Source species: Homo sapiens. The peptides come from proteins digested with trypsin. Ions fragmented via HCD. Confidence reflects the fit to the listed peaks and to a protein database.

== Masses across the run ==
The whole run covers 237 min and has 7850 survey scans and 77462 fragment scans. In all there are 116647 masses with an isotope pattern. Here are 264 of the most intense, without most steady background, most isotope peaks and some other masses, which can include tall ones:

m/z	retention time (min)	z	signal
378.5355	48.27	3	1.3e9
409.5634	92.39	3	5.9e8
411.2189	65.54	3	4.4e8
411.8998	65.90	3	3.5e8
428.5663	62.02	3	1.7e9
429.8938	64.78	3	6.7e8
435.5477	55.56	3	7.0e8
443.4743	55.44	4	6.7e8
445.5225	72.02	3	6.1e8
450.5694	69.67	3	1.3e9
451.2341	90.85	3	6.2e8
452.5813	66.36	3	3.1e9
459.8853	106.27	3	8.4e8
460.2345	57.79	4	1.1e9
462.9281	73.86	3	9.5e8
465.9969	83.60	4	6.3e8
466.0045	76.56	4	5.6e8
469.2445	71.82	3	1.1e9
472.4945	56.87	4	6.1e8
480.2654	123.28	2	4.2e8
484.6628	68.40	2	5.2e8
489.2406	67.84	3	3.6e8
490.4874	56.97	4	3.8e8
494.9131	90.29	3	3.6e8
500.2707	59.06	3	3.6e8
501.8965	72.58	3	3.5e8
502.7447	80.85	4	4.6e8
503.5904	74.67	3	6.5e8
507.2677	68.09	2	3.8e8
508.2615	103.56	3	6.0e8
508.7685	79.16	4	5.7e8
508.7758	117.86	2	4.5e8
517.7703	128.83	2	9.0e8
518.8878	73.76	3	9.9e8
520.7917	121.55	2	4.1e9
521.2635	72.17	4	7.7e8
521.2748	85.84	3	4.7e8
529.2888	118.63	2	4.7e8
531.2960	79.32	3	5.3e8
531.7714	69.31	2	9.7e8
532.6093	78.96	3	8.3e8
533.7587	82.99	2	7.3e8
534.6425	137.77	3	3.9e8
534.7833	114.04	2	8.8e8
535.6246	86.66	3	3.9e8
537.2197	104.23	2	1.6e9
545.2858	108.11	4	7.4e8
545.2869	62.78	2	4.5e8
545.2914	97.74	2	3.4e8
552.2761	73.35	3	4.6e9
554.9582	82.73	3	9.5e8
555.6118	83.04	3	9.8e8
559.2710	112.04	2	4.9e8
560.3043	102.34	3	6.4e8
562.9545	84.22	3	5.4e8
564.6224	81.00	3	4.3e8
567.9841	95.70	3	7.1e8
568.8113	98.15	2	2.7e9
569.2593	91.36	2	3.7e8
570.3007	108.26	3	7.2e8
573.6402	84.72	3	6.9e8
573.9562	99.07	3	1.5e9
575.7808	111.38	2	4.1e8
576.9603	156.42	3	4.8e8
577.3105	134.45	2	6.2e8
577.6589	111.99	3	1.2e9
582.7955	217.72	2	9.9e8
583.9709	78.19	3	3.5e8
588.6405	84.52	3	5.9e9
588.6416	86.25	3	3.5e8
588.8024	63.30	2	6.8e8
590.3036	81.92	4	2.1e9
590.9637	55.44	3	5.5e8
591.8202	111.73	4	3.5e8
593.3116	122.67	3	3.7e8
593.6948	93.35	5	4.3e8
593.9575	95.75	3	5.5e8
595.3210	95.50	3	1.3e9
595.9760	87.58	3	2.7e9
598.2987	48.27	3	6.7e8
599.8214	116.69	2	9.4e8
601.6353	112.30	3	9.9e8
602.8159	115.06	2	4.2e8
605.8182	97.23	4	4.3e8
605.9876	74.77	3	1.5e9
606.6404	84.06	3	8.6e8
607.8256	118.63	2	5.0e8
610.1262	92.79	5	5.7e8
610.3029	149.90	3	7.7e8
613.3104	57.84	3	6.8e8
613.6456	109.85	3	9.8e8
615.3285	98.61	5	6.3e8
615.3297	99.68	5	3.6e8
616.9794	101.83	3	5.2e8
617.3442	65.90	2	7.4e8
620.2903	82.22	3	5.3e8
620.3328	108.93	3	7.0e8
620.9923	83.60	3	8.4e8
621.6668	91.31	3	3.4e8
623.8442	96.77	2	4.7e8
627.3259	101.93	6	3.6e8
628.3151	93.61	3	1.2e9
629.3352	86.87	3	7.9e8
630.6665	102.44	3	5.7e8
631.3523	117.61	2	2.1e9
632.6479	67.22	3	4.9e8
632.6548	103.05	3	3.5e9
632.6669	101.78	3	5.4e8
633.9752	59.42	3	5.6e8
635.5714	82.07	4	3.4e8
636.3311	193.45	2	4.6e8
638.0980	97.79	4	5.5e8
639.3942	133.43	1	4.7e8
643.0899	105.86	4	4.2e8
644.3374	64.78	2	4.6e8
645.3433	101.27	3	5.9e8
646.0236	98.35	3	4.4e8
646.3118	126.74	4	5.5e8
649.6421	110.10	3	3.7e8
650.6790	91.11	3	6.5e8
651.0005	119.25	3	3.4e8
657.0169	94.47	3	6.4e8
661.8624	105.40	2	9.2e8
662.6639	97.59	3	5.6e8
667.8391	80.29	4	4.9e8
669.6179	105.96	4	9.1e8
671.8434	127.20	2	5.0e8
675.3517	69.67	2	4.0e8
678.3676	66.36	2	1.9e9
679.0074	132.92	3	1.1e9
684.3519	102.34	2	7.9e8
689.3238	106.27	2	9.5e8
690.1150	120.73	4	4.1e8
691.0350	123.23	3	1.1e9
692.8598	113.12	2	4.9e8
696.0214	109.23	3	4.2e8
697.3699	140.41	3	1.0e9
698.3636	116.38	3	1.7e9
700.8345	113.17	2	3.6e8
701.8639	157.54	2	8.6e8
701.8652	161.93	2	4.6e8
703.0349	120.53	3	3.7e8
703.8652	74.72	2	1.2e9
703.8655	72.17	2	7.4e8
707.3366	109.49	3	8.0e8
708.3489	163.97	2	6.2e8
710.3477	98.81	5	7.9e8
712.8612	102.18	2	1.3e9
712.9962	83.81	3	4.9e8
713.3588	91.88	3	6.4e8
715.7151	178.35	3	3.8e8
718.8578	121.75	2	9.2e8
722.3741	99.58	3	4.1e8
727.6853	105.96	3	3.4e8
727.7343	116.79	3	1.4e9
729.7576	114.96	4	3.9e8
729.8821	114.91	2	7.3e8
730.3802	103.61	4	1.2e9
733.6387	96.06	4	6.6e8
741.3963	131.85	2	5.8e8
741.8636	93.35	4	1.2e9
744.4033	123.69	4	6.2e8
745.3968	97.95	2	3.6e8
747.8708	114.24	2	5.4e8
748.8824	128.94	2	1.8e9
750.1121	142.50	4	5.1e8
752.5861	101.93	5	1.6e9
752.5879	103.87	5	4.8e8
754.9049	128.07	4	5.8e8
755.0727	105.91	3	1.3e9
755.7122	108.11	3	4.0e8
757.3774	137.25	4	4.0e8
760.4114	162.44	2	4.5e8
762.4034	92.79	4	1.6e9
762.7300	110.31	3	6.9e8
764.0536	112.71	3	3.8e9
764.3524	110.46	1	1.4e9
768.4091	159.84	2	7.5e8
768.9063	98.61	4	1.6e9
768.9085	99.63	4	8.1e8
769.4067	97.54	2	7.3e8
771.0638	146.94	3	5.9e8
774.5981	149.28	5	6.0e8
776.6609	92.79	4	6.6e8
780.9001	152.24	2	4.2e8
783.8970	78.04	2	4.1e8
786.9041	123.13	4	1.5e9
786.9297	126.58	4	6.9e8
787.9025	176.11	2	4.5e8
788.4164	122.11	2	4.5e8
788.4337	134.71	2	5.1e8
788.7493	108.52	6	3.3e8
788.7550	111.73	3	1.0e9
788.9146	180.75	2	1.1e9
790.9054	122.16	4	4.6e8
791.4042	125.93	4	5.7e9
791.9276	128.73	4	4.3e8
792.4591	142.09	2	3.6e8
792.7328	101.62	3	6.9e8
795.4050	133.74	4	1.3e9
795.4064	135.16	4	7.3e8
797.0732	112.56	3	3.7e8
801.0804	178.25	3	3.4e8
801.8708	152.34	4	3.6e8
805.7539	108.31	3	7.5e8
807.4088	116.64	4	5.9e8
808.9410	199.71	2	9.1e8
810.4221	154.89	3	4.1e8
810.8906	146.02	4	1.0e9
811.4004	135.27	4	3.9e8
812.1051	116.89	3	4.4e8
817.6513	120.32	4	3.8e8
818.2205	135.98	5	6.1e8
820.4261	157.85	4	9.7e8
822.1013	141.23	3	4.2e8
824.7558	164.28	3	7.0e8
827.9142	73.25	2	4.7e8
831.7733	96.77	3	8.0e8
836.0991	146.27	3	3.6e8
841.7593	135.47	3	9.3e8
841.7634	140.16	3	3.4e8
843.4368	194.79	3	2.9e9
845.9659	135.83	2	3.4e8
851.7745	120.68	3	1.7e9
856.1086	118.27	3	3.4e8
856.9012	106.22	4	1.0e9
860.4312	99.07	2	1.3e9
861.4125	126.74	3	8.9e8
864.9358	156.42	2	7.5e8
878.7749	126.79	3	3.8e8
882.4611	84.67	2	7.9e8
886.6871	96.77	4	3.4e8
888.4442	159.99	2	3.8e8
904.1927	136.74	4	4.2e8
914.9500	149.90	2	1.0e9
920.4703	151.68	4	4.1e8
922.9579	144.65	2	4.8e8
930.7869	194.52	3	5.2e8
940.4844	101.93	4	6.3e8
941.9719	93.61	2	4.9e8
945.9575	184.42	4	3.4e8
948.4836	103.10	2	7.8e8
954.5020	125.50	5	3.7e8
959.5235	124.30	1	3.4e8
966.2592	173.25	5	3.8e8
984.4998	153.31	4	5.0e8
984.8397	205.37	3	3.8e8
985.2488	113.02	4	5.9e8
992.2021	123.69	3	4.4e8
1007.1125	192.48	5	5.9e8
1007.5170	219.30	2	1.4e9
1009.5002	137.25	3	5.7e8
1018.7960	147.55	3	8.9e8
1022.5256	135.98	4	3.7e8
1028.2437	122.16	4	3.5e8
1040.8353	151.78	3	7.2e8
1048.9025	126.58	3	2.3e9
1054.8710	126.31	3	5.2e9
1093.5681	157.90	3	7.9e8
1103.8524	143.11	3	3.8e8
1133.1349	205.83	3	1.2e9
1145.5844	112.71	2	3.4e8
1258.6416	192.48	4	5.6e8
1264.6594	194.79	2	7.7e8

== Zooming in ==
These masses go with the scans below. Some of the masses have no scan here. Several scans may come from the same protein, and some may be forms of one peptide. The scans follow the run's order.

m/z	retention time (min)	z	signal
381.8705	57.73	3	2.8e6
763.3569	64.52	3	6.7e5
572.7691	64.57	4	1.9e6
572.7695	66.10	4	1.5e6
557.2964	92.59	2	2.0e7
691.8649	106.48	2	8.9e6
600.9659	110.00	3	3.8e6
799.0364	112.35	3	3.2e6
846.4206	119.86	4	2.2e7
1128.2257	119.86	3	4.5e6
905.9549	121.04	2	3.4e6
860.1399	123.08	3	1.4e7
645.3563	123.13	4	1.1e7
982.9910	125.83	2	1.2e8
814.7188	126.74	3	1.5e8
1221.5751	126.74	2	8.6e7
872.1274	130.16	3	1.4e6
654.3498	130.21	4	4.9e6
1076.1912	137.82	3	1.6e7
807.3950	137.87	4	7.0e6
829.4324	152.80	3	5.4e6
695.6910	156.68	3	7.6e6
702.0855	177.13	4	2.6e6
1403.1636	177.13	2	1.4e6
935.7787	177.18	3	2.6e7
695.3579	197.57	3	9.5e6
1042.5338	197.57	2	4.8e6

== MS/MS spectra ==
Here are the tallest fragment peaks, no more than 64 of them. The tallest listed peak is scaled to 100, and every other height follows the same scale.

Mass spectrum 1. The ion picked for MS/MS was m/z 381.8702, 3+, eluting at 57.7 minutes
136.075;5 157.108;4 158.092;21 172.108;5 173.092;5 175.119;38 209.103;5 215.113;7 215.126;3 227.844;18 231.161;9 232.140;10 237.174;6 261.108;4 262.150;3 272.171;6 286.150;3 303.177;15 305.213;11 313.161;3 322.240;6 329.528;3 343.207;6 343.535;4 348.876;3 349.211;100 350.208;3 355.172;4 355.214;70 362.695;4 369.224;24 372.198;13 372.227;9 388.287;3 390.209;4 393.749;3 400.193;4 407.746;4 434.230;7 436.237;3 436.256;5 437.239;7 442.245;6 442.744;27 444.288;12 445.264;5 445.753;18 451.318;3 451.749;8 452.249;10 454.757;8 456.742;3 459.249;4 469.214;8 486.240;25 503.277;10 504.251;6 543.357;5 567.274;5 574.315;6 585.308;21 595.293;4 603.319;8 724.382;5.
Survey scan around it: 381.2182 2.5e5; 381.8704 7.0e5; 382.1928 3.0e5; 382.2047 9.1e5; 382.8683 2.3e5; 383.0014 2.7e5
Putative IDs: no reliable match

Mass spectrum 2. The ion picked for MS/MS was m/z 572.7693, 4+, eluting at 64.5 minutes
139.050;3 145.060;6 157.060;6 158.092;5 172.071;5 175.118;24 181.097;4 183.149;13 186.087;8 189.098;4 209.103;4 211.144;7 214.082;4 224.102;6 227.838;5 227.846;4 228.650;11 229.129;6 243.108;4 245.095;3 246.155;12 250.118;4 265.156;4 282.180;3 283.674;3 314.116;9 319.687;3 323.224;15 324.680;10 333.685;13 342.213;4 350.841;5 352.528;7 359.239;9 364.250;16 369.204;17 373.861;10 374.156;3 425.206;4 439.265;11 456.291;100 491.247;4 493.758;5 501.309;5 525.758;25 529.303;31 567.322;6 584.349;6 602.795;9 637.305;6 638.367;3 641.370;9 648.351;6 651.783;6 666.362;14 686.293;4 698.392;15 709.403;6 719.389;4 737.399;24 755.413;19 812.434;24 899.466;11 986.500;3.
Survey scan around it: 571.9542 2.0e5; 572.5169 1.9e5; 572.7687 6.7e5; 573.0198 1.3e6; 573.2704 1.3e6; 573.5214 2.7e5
Putative IDs:
1. (tmtpro)-SHHAPM(ox)S(ph)PGSSGGGGQPLAR: 99%
Marked peaks:
175.118 → y1
246.155 → y2
359.239 → y3
456.291 → y4
228.650 → y4^2
584.349 → y5
641.370 → y6
698.392 → y7
755.413 → y8
812.434 → y9
899.466 → y10
986.500 → y11
493.758 → y11^2
529.303 → b2
265.156 → b2^2
666.362 → b3
333.685 → b3^2
737.399 → b4
369.204 → b4^2
491.247 → b6^2
651.783 → b9^2
158.092 → y1-17
229.129 → y2-17
342.213 → y3-17
439.265 → y4-17
567.322 → y5-17
648.351 → b3-18
324.680 → b3-18^2
719.389 → b4-18
525.758 → b7-98^2
602.795 → b9-98^2
686.293 → b10-18^2
364.250 → a1
501.309 → a2
638.367 → a3
709.403 → a4
145.060 → int GS
172.071 → int GGG
183.149 → int PL-28
186.087 → int GQ
209.103 → int HA
211.144 → int PL
243.108 → int GGQ
245.095 → int PM(ox)
282.180 → int PLA

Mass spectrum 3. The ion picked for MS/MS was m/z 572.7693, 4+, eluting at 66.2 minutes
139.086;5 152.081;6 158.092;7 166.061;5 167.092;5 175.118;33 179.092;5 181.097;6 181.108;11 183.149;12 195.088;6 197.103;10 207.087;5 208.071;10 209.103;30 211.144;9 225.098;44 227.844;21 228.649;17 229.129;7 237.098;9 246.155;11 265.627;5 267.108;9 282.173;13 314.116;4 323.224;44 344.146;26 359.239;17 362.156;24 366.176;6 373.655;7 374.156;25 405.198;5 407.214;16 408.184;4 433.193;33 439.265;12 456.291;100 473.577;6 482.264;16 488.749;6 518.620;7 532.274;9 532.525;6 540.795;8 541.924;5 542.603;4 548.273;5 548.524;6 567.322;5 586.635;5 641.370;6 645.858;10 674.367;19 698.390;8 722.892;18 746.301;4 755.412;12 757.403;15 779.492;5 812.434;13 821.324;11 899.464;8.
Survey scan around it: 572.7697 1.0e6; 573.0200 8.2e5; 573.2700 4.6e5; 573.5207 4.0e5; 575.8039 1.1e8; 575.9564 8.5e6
Same precursor as scan 2, but 2 min later. A modification may sit on another residue here, which would move the fragments between the two sites. The peaks in common include that scan's y3, y4, y4^2, y6, y7, y8, y9 and y10.
Putative IDs:
1. (tmtpro)-S(ph)HHAPM(ox)SPGSSGGGGQPLAR: 50%
2. (tmtpro)-SHHAPM(ox)S(ph)PGSSGGGGQPLAR: 30%
3. (tmtpro)-SHHAPM(ox)SPGS(ph)SGGGGQPLAR: 5%
These differ only in where the modification sits.
Marked peaks, assuming the first:
175.118 → y1
246.155 → y2
359.239 → y3
456.291 → y4
228.649 → y4^2
641.370 → y6
698.390 → y7
755.412 → y8
812.434 → y9
899.464 → y10
158.092 → y1-17
229.129 → y2-17
439.265 → y4-17
567.322 → y5-17
548.273 → p-98^4
548.524 → p-98^4 isotope

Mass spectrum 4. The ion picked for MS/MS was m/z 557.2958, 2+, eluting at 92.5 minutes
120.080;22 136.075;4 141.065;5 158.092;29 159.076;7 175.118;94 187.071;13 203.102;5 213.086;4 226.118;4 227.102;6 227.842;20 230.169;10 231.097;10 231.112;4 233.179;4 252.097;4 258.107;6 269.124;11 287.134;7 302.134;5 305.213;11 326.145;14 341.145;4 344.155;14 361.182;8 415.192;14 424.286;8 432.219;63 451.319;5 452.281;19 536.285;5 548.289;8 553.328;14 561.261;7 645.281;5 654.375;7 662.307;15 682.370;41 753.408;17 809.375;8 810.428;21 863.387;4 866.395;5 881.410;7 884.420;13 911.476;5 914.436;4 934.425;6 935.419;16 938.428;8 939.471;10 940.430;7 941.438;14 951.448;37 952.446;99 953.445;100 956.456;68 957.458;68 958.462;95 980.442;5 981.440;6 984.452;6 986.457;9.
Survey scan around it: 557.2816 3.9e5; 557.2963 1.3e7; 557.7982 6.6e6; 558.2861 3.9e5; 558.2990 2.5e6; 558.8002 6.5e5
Putative IDs:
1. (tmtpro)-FTEAGER: 99%
Marked peaks:
175.118 → y1
361.182 → y3
432.219 → y4
561.261 → y5
662.307 → y6
452.281 → b1
553.328 → b2
682.370 → b3
753.408 → b4
810.428 → b5
939.471 → b6
158.092 → y1-17
287.134 → y2-17
344.155 → y3-17
415.192 → y4-17
645.281 → y6-17
424.286 → a1
654.375 → a3
911.476 → a6
548.289 → p-18^2
258.107 → int EAG
302.134 → int TEA
120.080 → imm F
305.213 → intact tag

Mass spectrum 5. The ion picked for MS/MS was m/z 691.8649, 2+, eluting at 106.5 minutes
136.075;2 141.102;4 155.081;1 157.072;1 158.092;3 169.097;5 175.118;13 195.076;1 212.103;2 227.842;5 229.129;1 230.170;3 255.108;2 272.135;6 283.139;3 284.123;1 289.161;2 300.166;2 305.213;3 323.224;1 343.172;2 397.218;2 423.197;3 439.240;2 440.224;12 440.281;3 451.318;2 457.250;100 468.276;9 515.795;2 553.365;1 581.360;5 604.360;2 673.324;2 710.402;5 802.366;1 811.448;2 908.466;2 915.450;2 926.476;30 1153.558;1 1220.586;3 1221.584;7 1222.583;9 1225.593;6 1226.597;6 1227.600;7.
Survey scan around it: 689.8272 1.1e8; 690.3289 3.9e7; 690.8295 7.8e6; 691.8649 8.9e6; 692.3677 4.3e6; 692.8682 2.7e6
Putative IDs:
1. (tmtpro)-YIETDPANR: 99%
Marked peaks:
175.118 → y1
289.161 → y2
457.250 → y4
229.129 → y4^2
673.324 → y6
802.366 → y7
915.450 → y8
468.276 → b1
581.360 → b2
710.402 → b3
811.448 → b4
926.476 → b5
158.092 → y1-17
272.135 → y2-17
343.172 → y3-17
439.240 → y4-18
440.224 → y4-17
908.466 → b5-18
440.281 → a1
553.365 → a2
141.102 → int PA-28
169.097 → int PA
283.139 → int PAN
284.123 → int DPA
136.075 → imm Y
305.213 → intact tag

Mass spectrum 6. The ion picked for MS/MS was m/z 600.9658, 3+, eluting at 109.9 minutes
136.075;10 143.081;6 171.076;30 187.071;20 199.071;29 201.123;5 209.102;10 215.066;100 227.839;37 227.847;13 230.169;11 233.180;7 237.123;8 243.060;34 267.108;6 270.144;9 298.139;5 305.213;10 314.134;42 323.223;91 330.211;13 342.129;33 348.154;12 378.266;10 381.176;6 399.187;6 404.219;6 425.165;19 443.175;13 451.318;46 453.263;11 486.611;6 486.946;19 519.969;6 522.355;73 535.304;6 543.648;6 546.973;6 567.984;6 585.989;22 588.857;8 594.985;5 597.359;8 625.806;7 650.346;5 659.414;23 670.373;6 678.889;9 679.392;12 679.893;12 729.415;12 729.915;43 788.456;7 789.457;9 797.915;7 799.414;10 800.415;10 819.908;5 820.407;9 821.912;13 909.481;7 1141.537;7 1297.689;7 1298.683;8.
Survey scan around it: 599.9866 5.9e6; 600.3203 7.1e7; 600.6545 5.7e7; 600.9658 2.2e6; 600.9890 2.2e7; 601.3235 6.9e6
Putative IDs: no peptide assigned

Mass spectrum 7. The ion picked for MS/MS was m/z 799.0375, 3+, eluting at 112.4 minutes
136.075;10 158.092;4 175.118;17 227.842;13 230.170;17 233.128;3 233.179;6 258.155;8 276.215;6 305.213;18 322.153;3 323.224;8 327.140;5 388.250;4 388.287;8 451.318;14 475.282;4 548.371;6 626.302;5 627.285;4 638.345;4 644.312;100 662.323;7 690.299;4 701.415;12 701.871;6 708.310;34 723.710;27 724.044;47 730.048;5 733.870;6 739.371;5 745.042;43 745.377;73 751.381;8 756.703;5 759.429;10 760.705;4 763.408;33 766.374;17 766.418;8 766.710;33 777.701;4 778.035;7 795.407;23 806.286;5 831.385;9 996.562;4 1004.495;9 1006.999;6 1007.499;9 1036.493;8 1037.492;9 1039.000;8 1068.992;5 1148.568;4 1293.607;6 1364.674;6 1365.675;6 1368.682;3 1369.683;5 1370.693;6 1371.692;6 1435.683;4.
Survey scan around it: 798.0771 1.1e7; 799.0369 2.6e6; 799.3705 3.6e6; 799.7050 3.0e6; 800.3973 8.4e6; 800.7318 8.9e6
Putative IDs:
1. (tmtpro)-M(ox)SYEPNK(tmtpro)DPYGS(ph)M(ox)R: 90%
Marked peaks:
175.118 → y1
322.153 → y2
806.286 → y6
831.385 → b4
795.407 → b8^2
158.092 → y1-17
258.155 → y2-64
708.310 → y6-98
1369.683 → y9-98
733.870 → y10-98^2
475.282 → b2-64
638.345 → b3-64
766.374 → p-98^3
777.701 → p-64^3
136.075 → imm Y
305.213 → intact tag
766.710 → p-98^3 isotope
778.035 → p-64^3 isotope
1370.693 → y9-98 isotope
1371.692 → y9-98 2nd isotope

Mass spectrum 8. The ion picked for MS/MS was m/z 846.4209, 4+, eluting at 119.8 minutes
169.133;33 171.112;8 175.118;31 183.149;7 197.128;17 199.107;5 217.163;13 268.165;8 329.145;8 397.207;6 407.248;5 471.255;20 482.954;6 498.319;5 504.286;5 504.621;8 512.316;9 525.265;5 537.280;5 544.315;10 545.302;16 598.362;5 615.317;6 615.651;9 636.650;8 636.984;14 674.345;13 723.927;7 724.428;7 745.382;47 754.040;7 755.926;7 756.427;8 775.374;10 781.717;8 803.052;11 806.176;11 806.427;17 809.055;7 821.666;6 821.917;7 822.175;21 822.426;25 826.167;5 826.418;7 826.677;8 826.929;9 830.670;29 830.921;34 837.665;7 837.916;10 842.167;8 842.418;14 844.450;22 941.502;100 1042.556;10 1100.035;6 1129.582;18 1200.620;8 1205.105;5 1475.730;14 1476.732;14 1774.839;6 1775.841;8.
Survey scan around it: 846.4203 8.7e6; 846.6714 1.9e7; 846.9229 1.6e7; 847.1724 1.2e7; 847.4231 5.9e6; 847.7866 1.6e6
Putative IDs:
1. (tmtpro)-RM(ox)APTPIPTRS(ph)PSDSSTASTPVAEQIER: 70%
2. (tmtpro)-RM(ox)APT(ph)PIPTRSPSDSSTASTPVAEQIER: 10%
3. (tmtpro)-RM(ox)APTPIPT(ph)RSPSDSSTASTPVAEQIER: 5%
These differ only in where the modification sits.
Marked peaks, assuming the first:
175.118 → y1
545.302 → y4
674.345 → y5
745.382 → y6
844.450 → y7
941.502 → y8
471.255 → y8^2
1042.556 → y9
1129.582 → y10
1200.620 → y11
1475.730 → y14
1774.839 → y17
544.315 → b7^2
636.650 → b14^3
755.926 → b11-98^2
842.167 → p-17^4
169.133 → int PV-28
171.112 → int VA
197.128 → int PV
199.107 → int PT
268.165 → int PVA
329.145 → int AEQ
397.207 → int PVAE
525.265 → int PVAEQ
636.984 → b14^3 isotope
756.427 → b11-98^2 isotope
842.418 → p-17^4 isotope
1476.732 → y14 isotope
1775.841 → y17 isotope

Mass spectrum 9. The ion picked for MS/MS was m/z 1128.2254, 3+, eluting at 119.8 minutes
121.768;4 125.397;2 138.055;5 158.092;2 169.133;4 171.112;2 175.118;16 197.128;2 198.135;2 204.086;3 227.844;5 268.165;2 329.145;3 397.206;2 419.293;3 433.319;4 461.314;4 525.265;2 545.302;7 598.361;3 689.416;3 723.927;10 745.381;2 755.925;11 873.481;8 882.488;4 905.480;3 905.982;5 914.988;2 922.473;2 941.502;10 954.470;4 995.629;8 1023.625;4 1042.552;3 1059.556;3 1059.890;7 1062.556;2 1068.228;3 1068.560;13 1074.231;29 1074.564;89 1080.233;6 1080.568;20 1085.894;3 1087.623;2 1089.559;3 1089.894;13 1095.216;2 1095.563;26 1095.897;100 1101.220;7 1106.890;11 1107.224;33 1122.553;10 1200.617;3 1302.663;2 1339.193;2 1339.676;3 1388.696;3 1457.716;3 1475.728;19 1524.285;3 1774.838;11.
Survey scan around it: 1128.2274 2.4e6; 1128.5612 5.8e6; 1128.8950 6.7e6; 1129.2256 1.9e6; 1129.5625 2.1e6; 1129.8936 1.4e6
Putative IDs:
1. (tmtpro)-RM(ox)APTPIPTRS(ph)PSDSSTASTPVAEQIER: 80%
2. (tmtpro)-RM(ox)APTPIPT(ph)RSPSDSSTASTPVAEQIER: 5%
These differ only in where the modification sits.
Marked peaks, assuming the first:
175.118 → y1
545.302 → y4
745.381 → y6
941.502 → y8
1042.552 → y9
1200.617 → y11
1388.696 → y13
1475.728 → y14
1774.838 → y17
461.314 → b1
1087.623 → b7
954.470 → b14^2
158.092 → y1-17
1457.716 → y14-18
1023.625 → b7-64
755.925 → b11-98^2
905.480 → b14-98^2
433.319 → a1
1095.563 → p-98^3
1106.890 → p-64^3
1122.553 → p-17^3
268.165 → int PVA
329.145 → int AEQ
397.206 → int PVAE
525.265 → int PVAEQ
905.982 → b14-98^2 isotope
1107.224 → p-64^3 isotope

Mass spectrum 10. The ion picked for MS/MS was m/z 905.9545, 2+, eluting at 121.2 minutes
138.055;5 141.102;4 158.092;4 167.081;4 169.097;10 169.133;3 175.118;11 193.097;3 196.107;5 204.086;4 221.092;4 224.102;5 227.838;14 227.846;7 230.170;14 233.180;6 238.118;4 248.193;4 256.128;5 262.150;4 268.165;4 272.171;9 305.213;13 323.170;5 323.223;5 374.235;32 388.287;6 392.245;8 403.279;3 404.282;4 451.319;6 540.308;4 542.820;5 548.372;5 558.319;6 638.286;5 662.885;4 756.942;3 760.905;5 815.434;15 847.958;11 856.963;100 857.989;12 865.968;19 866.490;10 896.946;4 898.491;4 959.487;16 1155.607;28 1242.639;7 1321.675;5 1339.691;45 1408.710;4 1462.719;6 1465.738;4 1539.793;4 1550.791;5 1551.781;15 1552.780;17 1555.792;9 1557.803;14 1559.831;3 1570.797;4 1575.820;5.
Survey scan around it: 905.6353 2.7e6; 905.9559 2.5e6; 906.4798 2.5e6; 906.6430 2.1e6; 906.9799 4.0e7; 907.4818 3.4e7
Putative IDs:
1. (tmtpro)-S(ph)PSPVGSPASVAQSR: 99%
Marked peaks:
175.118 → y1
262.150 → y2
815.434 → y8
959.487 → y10
1155.607 → y12
1242.639 → y13
1339.691 → y14
158.092 → y1-17
1321.675 → y14-18
558.319 → b3-98
638.286 → b3-18
898.491 → b7-98
856.963 → p-98^2
896.946 → p-18^2
141.102 → int PA-28
169.097 → int PA
238.118 → int SPA-18
256.128 → int SPA
305.213 → intact tag

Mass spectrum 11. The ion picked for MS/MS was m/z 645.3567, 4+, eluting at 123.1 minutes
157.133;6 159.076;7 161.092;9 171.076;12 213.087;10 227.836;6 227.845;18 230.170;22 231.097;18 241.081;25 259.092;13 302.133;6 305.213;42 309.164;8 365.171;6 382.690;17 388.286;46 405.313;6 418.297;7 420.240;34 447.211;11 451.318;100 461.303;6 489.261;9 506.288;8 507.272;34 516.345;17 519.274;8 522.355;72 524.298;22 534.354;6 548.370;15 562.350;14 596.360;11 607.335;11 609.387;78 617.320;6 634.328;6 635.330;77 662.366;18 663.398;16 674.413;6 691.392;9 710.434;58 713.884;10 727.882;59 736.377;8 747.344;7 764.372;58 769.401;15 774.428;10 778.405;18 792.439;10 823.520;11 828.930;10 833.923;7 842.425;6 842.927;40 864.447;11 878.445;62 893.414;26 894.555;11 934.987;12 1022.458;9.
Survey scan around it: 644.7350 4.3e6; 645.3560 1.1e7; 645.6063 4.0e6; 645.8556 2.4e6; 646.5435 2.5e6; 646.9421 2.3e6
Putative IDs:
1. (tmtpro)-DSQEEEK(tmtpro)TEALTSAK(tmtpro): 99%
Marked peaks:
451.318 → y1
522.355 → y2
609.387 → y3
710.434 → y4
823.520 → y5
894.555 → y6
420.240 → b1
507.272 → b2
635.330 → b3
764.372 → b4
893.414 → b5
1022.458 → b6
727.882 → b7^2
778.405 → b8^2
842.927 → b9^2
878.445 → b10^2
934.987 → b11^2
489.261 → b2-18
617.320 → b3-18
747.344 → b4-17
769.401 → b8-18^2
833.923 → b9-18^2
607.335 → a3
736.377 → a4
159.076 → int SA
213.087 → int TE-18
231.097 → int TE
241.081 → int EE-18
259.092 → int EE
302.133 → int TEA
516.345 → int K(tmtpro)T-18
534.354 → int K(tmtpro)T
562.350 → int EK(tmtpro)
663.398 → int EK(tmtpro)T
691.392 → int EEK(tmtpro)
792.439 → int EEK(tmtpro)T
305.213 → intact tag

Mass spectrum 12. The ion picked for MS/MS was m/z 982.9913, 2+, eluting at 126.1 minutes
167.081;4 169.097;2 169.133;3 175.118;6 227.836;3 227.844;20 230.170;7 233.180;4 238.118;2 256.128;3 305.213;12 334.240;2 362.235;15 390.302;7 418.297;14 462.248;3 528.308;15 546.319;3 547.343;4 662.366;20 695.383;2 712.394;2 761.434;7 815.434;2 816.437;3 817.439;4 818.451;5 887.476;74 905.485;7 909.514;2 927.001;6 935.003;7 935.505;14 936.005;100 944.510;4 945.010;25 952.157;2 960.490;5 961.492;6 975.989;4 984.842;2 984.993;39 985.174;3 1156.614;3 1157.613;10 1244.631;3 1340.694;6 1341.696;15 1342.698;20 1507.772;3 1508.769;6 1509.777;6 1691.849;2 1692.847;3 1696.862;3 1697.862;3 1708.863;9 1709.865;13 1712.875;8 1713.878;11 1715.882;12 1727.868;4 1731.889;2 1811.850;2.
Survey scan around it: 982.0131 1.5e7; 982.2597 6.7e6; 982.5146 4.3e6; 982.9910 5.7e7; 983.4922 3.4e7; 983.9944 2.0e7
Putative IDs:
1. (tmtpro)-GPSPS(ph)PVGSPASVAQSR: 45%
2. (tmtpro)-GPSPSPVGS(ph)PASVAQSR: 35%
3. other: 20%
These differ only in where the modification sits.
Marked peaks, assuming the first:
175.118 → y1
815.434 → y8
362.235 → b1
546.319 → b3
528.308 → b3-18
712.394 → b5-98
334.240 → a1
305.213 → intact tag

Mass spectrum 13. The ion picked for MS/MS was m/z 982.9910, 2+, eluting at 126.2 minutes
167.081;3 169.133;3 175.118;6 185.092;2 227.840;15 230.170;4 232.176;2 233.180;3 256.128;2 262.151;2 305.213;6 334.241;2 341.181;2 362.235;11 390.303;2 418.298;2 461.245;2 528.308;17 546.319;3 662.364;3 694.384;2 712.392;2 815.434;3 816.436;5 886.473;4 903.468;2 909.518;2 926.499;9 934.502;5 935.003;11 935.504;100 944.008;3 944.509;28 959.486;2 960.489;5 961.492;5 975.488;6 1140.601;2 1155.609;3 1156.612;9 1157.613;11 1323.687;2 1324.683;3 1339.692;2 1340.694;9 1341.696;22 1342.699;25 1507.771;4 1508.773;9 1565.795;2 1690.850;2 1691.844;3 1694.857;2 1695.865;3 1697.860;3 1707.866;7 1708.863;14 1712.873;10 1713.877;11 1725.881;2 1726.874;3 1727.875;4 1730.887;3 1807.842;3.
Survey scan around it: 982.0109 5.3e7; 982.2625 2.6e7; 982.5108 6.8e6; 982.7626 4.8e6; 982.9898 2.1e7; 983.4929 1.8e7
Against scan 10, the neutral mass is about 154.07 Da heavier. Recurring here: scan 10's y1, y2, y8, y10, y12 and y14.
Putative IDs:
1. (tmtpro)-GPS(ph)PSPVGSPASVAQSR: 70%
2. (tmtpro)-GPSPS(ph)PVGSPASVAQSR: 20%
These differ only in where the modification sits.
Marked peaks, assuming the first:
175.118 → y1
262.151 → y2
461.245 → y4
815.434 → y8
959.486 → y10
1155.609 → y12
1339.692 → y14
362.235 → b1
528.308 → b3-98
712.392 → b5-98
334.241 → a1
305.213 → intact tag

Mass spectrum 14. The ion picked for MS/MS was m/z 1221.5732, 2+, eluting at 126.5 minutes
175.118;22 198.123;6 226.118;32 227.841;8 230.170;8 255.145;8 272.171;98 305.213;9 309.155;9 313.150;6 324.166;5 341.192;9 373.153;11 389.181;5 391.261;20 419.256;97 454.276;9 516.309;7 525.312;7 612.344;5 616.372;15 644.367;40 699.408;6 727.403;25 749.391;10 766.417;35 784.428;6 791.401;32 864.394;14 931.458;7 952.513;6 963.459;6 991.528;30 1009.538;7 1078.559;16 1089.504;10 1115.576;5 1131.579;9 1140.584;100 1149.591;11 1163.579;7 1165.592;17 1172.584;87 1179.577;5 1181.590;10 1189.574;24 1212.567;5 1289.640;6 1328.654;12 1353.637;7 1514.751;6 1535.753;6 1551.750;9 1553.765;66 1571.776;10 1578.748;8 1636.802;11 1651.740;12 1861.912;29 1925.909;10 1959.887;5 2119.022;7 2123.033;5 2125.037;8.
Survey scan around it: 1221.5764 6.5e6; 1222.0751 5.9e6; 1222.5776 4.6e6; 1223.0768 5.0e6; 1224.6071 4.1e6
Putative IDs:
1. (tmtpro)-NPQM(ox)PQYSSPQPGSALS(ph)PR: 99%
Marked peaks:
175.118 → y1
272.171 → y2
864.394 → y8
1089.504 → y10
1651.740 → y15
419.256 → b1
516.309 → b2
644.367 → b3
791.401 → b4
1179.577 → b7
1353.637 → b9
1578.748 → b11
255.145 → y2-17
341.192 → y3-98
454.276 → y4-98
525.312 → y5-98
612.344 → y6-98
766.417 → y8-98
991.528 → y10-98
1078.559 → y11-98
1165.592 → y12-98
1328.654 → y13-98
1553.765 → y15-98
1925.909 → y18-98
1959.887 → y18-64
963.459 → y18-98^2
727.403 → b4-64
952.513 → b6-64
1115.576 → b7-64
1289.640 → b9-64
1514.751 → b11-64
391.261 → a1
616.372 → a3
1172.584 → p-98^2
1189.574 → p-64^2
1212.567 → p-18^2
198.123 → int PQ-28
226.118 → int PQ
313.150 → int SPQ
373.153 → int PQM(ox)
389.181 → int PQY
305.213 → intact tag

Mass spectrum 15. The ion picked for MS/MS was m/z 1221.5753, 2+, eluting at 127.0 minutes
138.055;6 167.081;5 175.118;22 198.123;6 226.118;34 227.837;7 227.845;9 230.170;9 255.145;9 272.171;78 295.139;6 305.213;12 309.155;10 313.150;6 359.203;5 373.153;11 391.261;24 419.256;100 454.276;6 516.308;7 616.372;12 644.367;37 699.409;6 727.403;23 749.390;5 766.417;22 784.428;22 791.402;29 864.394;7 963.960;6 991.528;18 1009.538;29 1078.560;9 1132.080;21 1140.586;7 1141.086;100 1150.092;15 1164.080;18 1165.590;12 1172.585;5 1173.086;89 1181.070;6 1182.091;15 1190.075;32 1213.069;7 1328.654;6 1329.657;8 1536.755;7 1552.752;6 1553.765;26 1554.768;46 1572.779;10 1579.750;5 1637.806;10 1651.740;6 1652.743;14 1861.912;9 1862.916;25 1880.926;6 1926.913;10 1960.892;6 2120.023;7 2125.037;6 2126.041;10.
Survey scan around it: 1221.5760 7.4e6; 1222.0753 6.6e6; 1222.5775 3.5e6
Same precursor as scan 14. A modification may sit on another residue here, which would move the fragments between the two sites. Recurring here: scan 14's b1, b2, b3, b4, y1, y2 and y15.
Putative IDs:
1. (tmtpro)-NPQM(ox)PQYSS(ph)PQPGSALSPR: 55%
2. (tmtpro)-NPQM(ox)PQYSSPQPGSALS(ph)PR: 35%
3. (tmtpro)-NPQM(ox)PQYSSPQPGS(ph)ALSPR: 5%
These differ only in where the modification sits.
Marked peaks, assuming the first:
175.118 → y1
272.171 → y2
359.203 → y3
784.428 → y8
1009.538 → y10
1651.740 → y15
419.256 → b1
516.308 → b2
644.367 → b3
791.402 → b4
255.145 → y2-17
454.276 → y4-18
766.417 → y8-18
991.528 → y10-18
1078.560 → y11-98
1165.590 → y12-98
1328.654 → y13-98
1553.765 → y15-98
727.403 → b4-64
391.261 → a1
616.372 → a3
1172.585 → p-98^2
1213.069 → p-17^2
198.123 → int PQ-28
226.118 → int PQ
313.150 → int PGSA
373.153 → int PQM(ox)
305.213 → intact tag
1329.657 → y13-98 isotope
1554.768 → y15-98 isotope

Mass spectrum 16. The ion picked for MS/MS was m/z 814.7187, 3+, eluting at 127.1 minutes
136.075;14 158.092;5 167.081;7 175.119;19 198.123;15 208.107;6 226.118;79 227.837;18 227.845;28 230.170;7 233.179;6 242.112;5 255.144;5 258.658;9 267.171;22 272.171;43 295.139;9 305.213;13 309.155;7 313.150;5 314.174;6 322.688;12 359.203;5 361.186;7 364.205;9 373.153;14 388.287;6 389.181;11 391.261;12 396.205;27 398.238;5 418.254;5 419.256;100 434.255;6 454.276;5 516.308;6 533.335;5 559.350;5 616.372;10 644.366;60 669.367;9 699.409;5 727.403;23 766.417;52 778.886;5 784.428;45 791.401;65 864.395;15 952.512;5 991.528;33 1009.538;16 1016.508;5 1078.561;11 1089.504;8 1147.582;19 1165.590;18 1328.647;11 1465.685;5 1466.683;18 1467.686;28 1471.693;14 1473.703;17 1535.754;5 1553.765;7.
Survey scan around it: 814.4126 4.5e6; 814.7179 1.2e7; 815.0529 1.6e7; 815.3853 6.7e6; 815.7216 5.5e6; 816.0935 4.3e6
The same neutral mass as scan 14, in a different charge state. Shared peaks include that scan's b1, b2, b3, b4, y1, y2, y8 and y10.
Putative IDs:
1. (tmtpro)-NPQM(ox)PQYSSPQPGSALS(ph)PR: 75%
2. (tmtpro)-NPQM(ox)PQYSSPQPGS(ph)ALSPR: 20%
These differ only in where the modification sits.
Marked peaks, assuming the first:
175.119 → y1
272.171 → y2
864.395 → y8
1089.504 → y10
419.256 → b1
516.308 → b2
644.366 → b3
791.401 → b4
1016.508 → b6
158.092 → y1-17
255.144 → y2-17
454.276 → y4-98
669.367 → y7-98
766.417 → y8-98
991.528 → y10-98
1078.561 → y11-98
1165.590 → y12-98
1328.647 → y13-98
1553.765 → y15-98
727.403 → b4-64
952.512 → b6-64
391.261 → a1
616.372 → a3
198.123 → int PQ-28
226.118 → int PQ
242.112 → int PGS
295.139 → int SPQ-18
313.150 → int SPQ
373.153 → int PQM(ox)
389.181 → int PQY
136.075 → imm Y
305.213 → intact tag

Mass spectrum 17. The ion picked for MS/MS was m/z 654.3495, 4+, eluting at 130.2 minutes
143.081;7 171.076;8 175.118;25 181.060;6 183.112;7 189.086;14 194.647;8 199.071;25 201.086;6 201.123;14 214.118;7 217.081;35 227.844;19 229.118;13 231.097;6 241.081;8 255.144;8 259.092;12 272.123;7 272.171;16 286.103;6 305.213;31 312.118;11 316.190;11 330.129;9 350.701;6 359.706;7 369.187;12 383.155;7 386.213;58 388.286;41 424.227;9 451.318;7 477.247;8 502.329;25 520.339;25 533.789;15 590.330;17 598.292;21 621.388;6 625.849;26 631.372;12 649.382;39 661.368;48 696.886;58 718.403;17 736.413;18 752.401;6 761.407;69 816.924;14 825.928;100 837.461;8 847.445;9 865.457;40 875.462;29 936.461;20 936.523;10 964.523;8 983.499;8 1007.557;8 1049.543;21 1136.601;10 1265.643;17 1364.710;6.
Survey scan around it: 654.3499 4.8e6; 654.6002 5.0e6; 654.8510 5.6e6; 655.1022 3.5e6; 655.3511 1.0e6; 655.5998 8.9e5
Putative IDs:
1. K(tmtpro)SESEVEEAAAIIAQRPDNPR: 99%
Marked peaks:
175.118 → y1
272.171 → y2
386.213 → y3
598.292 → y5
477.247 → y8^2
533.789 → y9^2
590.330 → y10^2
625.849 → y11^2
661.368 → y12^2
696.886 → y13^2
761.407 → y14^2
825.928 → y15^2
875.462 → y16^2
983.499 → y18^2
520.339 → b2
649.382 → b3
736.413 → b4
865.457 → b5
964.523 → b6
255.144 → y2-17
369.187 → y3-17
936.461 → y8-17
1049.543 → y9-17
752.401 → y14-18^2
816.924 → y15-18^2
502.329 → b2-18
631.372 → b3-18
316.190 → b3-18^2
718.403 → b4-18
359.706 → b4-18^2
847.445 → b5-18
424.227 → b5-18^2
621.388 → a3
837.461 → a5
936.523 → a6
143.081 → int AA
189.086 → int SE-28
199.071 → int SE-18
201.086 → int EA
201.123 → int EV-28
214.118 → int AAA
217.081 → int SE
229.118 → int EV
231.097 → int EE-28
241.081 → int EE-18
259.092 → int EE
272.123 → int EAA
312.118 → int EEA-18
330.129 → int EEA
305.213 → intact tag

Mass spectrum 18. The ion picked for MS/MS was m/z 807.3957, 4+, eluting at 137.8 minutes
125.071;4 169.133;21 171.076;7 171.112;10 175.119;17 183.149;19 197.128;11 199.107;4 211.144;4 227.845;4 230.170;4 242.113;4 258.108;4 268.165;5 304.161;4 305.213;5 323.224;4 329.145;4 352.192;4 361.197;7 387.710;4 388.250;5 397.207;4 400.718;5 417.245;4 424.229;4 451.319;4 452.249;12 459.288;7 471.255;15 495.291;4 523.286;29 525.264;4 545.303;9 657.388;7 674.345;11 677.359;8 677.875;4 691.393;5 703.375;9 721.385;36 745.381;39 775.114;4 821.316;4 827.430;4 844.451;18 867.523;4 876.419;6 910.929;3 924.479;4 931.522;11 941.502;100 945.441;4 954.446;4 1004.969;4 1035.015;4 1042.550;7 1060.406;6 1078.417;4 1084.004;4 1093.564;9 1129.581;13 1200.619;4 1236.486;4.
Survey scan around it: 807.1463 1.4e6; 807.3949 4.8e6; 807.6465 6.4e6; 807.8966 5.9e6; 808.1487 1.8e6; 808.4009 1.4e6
Putative IDs:
1. (tmtpro)-M(ox)APTPIPTRS(ph)PSDSSTASTPVAEQIER: 85%
2. (tmtpro)-M(ox)APTPIPT(ph)RSPSDSSTASTPVAEQIER: 10%
These differ only in where the modification sits.
Marked peaks, assuming the first:
175.119 → y1
304.161 → y2
417.245 → y3
545.303 → y4
674.345 → y5
745.381 → y6
844.451 → y7
941.502 → y8
471.255 → y8^2
1042.550 → y9
1129.581 → y10
1200.619 → y11
452.249 → b1
523.286 → b2
721.385 → b4
931.522 → b6
876.419 → b13^2
827.430 → y7-17
924.479 → y8-17
459.288 → b2-64
657.388 → b4-64
703.375 → b4-18
867.523 → b6-64
677.875 → b10-98^2
910.929 → b14-18^2
954.446 → b15-18^2
1004.969 → b16-18^2
1084.004 → b18-18^2
495.291 → a2
169.133 → int PV-28
171.112 → int VA
183.149 → int PI-28
197.128 → int PV
199.107 → int PT
211.144 → int PI
258.108 → int EQ
268.165 → int PVA
329.145 → int AEQ
397.207 → int PVAE
525.264 → int PVAEQ
305.213 → intact tag

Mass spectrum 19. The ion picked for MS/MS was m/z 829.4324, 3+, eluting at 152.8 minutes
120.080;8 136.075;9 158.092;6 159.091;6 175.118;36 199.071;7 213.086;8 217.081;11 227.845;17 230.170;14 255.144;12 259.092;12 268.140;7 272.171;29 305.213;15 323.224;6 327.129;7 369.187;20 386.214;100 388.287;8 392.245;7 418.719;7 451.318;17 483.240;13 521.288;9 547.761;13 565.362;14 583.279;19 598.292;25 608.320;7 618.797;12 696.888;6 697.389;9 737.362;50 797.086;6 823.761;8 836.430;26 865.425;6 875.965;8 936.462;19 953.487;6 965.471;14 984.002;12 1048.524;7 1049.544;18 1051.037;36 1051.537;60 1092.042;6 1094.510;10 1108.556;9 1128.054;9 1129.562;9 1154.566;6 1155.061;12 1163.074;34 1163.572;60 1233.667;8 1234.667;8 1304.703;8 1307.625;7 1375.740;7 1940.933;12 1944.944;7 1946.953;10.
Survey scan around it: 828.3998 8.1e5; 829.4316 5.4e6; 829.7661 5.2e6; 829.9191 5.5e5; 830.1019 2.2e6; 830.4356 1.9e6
Compared with scan 17, the neutral mass is about 128.09 Da lighter. The peaks in common include scan 17's y1, y2, y3, y5 and y13^2. Moved by the same mass: scan 17's b2 to 392.245 (b1 here), b3 to 521.288 (b2 here), b4 to 608.320 (b3 here), b5 to 737.362 (b4 here), b6 to 836.430 (b5 here).
Putative IDs:
1. (tmtpro)-SESEVEEAAAIIAQRPDNPR: 99%
Marked peaks:
175.118 → y1
272.171 → y2
386.214 → y3
598.292 → y5
953.487 → y8
696.888 → y13^2
392.245 → b1
521.288 → b2
608.320 → b3
737.362 → b4
836.430 → b5
965.471 → b6
1094.510 → b7
1307.625 → b10
1051.037 → b17^2
158.092 → y1-17
255.144 → y2-17
369.187 → y3-17
865.425 → y7-17
936.462 → y8-17
1049.544 → y9-17
1233.667 → y11-17
1304.703 → y12-17
1375.740 → y13-17
823.761 → p-17^3
199.071 → int ES-18
213.086 → int PD
217.081 → int ES
259.092 → int EE
327.129 → int PDN
305.213 → intact tag
697.389 → y13^2 isotope
1051.537 → b17^2 isotope
1234.667 → y11-17 isotope

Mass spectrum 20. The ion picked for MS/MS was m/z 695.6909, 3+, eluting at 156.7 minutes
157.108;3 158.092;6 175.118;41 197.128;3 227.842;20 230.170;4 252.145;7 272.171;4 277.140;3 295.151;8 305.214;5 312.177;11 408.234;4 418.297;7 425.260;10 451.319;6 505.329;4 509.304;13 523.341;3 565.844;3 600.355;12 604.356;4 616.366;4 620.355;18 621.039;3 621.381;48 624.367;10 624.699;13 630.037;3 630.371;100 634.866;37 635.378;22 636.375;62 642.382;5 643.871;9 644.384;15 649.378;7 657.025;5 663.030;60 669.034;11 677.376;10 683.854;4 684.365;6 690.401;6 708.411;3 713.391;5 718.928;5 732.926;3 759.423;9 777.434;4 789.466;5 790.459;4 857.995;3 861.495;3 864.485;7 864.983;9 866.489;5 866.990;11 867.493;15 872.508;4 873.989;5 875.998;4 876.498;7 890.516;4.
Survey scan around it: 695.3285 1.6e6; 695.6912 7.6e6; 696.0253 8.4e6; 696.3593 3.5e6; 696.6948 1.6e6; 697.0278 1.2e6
Putative IDs:
1. (tmtpro)-LSN(deam)GLARLS(ph)S(ph)PVLHR: 90%
Marked peaks:
175.118 → y1
312.177 → y2
425.260 → y3
621.381 → y5
418.297 → b1
505.329 → b2
620.355 → b3
677.376 → b4
790.459 → b5
861.495 → b6
509.304 → b7^2
565.844 → b8^2
157.108 → y1-18
158.092 → y1-17
295.151 → y2-17
408.234 → y3-17
604.356 → y5-17
690.401 → y6-98
684.365 → y12-98^2
600.355 → b9-98^2
683.854 → b10-98^2
649.378 → a4
663.030 → p-98^3
305.214 → intact tag

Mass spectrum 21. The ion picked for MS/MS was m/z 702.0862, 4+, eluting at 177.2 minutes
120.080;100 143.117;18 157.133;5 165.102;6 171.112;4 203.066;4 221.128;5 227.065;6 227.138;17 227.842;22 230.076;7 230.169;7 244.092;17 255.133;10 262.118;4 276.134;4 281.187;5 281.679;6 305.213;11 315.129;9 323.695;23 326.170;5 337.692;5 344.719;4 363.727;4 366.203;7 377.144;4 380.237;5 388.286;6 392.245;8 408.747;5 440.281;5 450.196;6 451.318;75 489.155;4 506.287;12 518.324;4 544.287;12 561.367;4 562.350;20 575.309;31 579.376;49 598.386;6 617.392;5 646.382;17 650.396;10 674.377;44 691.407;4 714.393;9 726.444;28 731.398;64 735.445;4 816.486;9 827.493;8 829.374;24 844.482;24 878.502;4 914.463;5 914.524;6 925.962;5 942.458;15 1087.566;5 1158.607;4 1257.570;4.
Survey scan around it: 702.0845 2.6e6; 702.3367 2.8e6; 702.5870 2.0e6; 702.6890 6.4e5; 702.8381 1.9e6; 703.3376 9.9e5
Putative IDs:
1. (tmtpro)-SNS(ph)VGIQDAFNDGSDSTFQK(tmtpro): 99%
Marked peaks:
451.318 → y1
579.376 → y2
726.444 → y3
363.727 → y3^2
827.493 → y4
914.524 → y5
392.245 → b1
506.287 → b2
829.374 → b5
942.458 → b6
561.367 → y2-18
562.350 → y2-17
281.679 → y2-17^2
575.309 → b3-98
674.377 → b4-98
731.398 → b5-98
844.482 → b6-98
1087.566 → b8-98
1158.607 → b9-98
914.463 → a6
143.117 → int GI-28
171.112 → int GI
203.066 → int SD
230.076 → int ND
244.092 → int QD
262.118 → int FN
276.134 → int FQ
315.129 → int QDA
377.144 → int FND
120.080 → imm F
305.213 → intact tag

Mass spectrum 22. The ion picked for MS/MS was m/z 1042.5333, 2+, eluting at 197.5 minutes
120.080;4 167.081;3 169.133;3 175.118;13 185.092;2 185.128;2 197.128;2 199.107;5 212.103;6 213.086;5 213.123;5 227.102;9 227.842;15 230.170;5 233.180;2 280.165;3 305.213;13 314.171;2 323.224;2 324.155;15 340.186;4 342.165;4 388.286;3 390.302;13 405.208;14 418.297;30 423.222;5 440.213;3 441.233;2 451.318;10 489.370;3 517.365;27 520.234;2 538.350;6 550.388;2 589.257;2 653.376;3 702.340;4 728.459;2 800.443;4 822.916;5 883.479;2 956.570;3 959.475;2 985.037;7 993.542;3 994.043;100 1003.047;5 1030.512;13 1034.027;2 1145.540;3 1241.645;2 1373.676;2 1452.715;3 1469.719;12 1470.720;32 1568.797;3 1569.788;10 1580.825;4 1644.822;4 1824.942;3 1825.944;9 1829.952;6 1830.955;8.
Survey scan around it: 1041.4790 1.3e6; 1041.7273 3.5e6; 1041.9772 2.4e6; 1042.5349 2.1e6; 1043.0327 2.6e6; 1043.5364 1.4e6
Putative IDs:
1. (tmtpro)-IVPNIDAGSIIS(ph)DTER: 95%
Marked peaks:
175.118 → y1
405.208 → y3
520.234 → y4
418.297 → b1
517.365 → b2
728.459 → b4
956.570 → b6
589.257 → y5-98
702.340 → y6-98
959.475 → y9-98
1030.512 → y10-98
1145.540 → y11-98
1469.719 → y14-98
1568.797 → y15-98
390.302 → a1
489.370 → a2
993.542 → p-98^2
440.213 → int PNID
305.213 → intact tag

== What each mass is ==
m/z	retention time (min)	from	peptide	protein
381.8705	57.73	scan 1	unassigned	-
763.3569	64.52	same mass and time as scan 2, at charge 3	(tmtpro)-SHHAPM(ox)S(ph)PGSSGGGGQPLAR	ARID1A
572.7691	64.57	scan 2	(tmtpro)-SHHAPM(ox)S(ph)PGSSGGGGQPLAR	ARID1A
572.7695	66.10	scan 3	(tmtpro)-S(ph)HHAPM(ox)SPGSSGGGGQPLAR (site uncertain)	ARID1A
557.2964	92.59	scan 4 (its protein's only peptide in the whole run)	(tmtpro)-FTEAGER	MRPL24 (rests on one peptide)
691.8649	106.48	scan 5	(tmtpro)-YIETDPANR	GSN
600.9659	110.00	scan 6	unassigned	-
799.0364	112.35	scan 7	(tmtpro)-M(ox)SYEPNK(tmtpro)DPYGS(ph)M(ox)R	ARID1A
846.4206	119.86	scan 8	(tmtpro)-RM(ox)APTPIPTRS(ph)PSDSSTASTPVAEQIER (site uncertain)	DBN1
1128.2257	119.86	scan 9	(tmtpro)-RM(ox)APTPIPTRS(ph)PSDSSTASTPVAEQIER (site uncertain)	DBN1
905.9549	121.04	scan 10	(tmtpro)-S(ph)PSPVGSPASVAQSR	ARID1A
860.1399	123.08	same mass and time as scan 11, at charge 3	(tmtpro)-DSQEEEK(tmtpro)TEALTSAK(tmtpro)	GSN
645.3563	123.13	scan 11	(tmtpro)-DSQEEEK(tmtpro)TEALTSAK(tmtpro)	GSN
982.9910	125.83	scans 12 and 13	(tmtpro)-GPS(ph)PSPVGSPASVAQSR (site uncertain)	ARID1A
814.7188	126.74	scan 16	(tmtpro)-NPQM(ox)PQYSSPQPGSALS(ph)PR (site uncertain)	ARID1A
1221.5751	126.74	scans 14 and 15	(tmtpro)-NPQM(ox)PQYSSPQPGSALS(ph)PR	ARID1A
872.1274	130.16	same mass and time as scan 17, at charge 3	K(tmtpro)SESEVEEAAAIIAQRPDNPR	DBN1
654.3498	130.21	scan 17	K(tmtpro)SESEVEEAAAIIAQRPDNPR	DBN1
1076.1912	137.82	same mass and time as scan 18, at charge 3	(tmtpro)-M(ox)APTPIPTRS(ph)PSDSSTASTPVAEQIER (site uncertain)	DBN1
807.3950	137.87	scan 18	(tmtpro)-M(ox)APTPIPTRS(ph)PSDSSTASTPVAEQIER (site uncertain)	DBN1
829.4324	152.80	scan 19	(tmtpro)-SESEVEEAAAIIAQRPDNPR	DBN1
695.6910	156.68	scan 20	(tmtpro)-LSN(deam)GLARLS(ph)S(ph)PVLHR	DBN1
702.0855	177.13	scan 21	(tmtpro)-SNS(ph)VGIQDAFNDGSDSTFQK(tmtpro)	ARID1A
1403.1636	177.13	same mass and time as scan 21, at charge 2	(tmtpro)-SNS(ph)VGIQDAFNDGSDSTFQK(tmtpro)	ARID1A
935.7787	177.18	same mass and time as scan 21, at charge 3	(tmtpro)-SNS(ph)VGIQDAFNDGSDSTFQK(tmtpro)	ARID1A
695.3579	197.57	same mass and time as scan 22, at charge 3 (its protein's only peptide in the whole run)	(tmtpro)-IVPNIDAGSIIS(ph)DTER	NBEA (rests on one peptide)
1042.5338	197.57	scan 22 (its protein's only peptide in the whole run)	(tmtpro)-IVPNIDAGSIIS(ph)DTER	NBEA (rests on one peptide)

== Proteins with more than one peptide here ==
- Scans 2, 3, 7, 10, 12, 13, 14, 15, 16 and 21: 6 peptides of AT-rich interactive domain-containing protein 1A (ARID1A, O14497). These scans cover residues 357-376, 694-710, 756-774, 1182-1201 and 1224-1237 of its 2285 residues.
- Scans 5 and 11: 2 peptides of Gelsolin (GSN, P06396). These scans cover residues 714-728 and 730-738 of its 782 residues.
- Scans 8, 9, 17, 18, 19 and 20: 5 peptides of Drebrin (DBN1, Q16643). These scans cover residues 133-147, 271-291 and 327-354 of its 649 residues.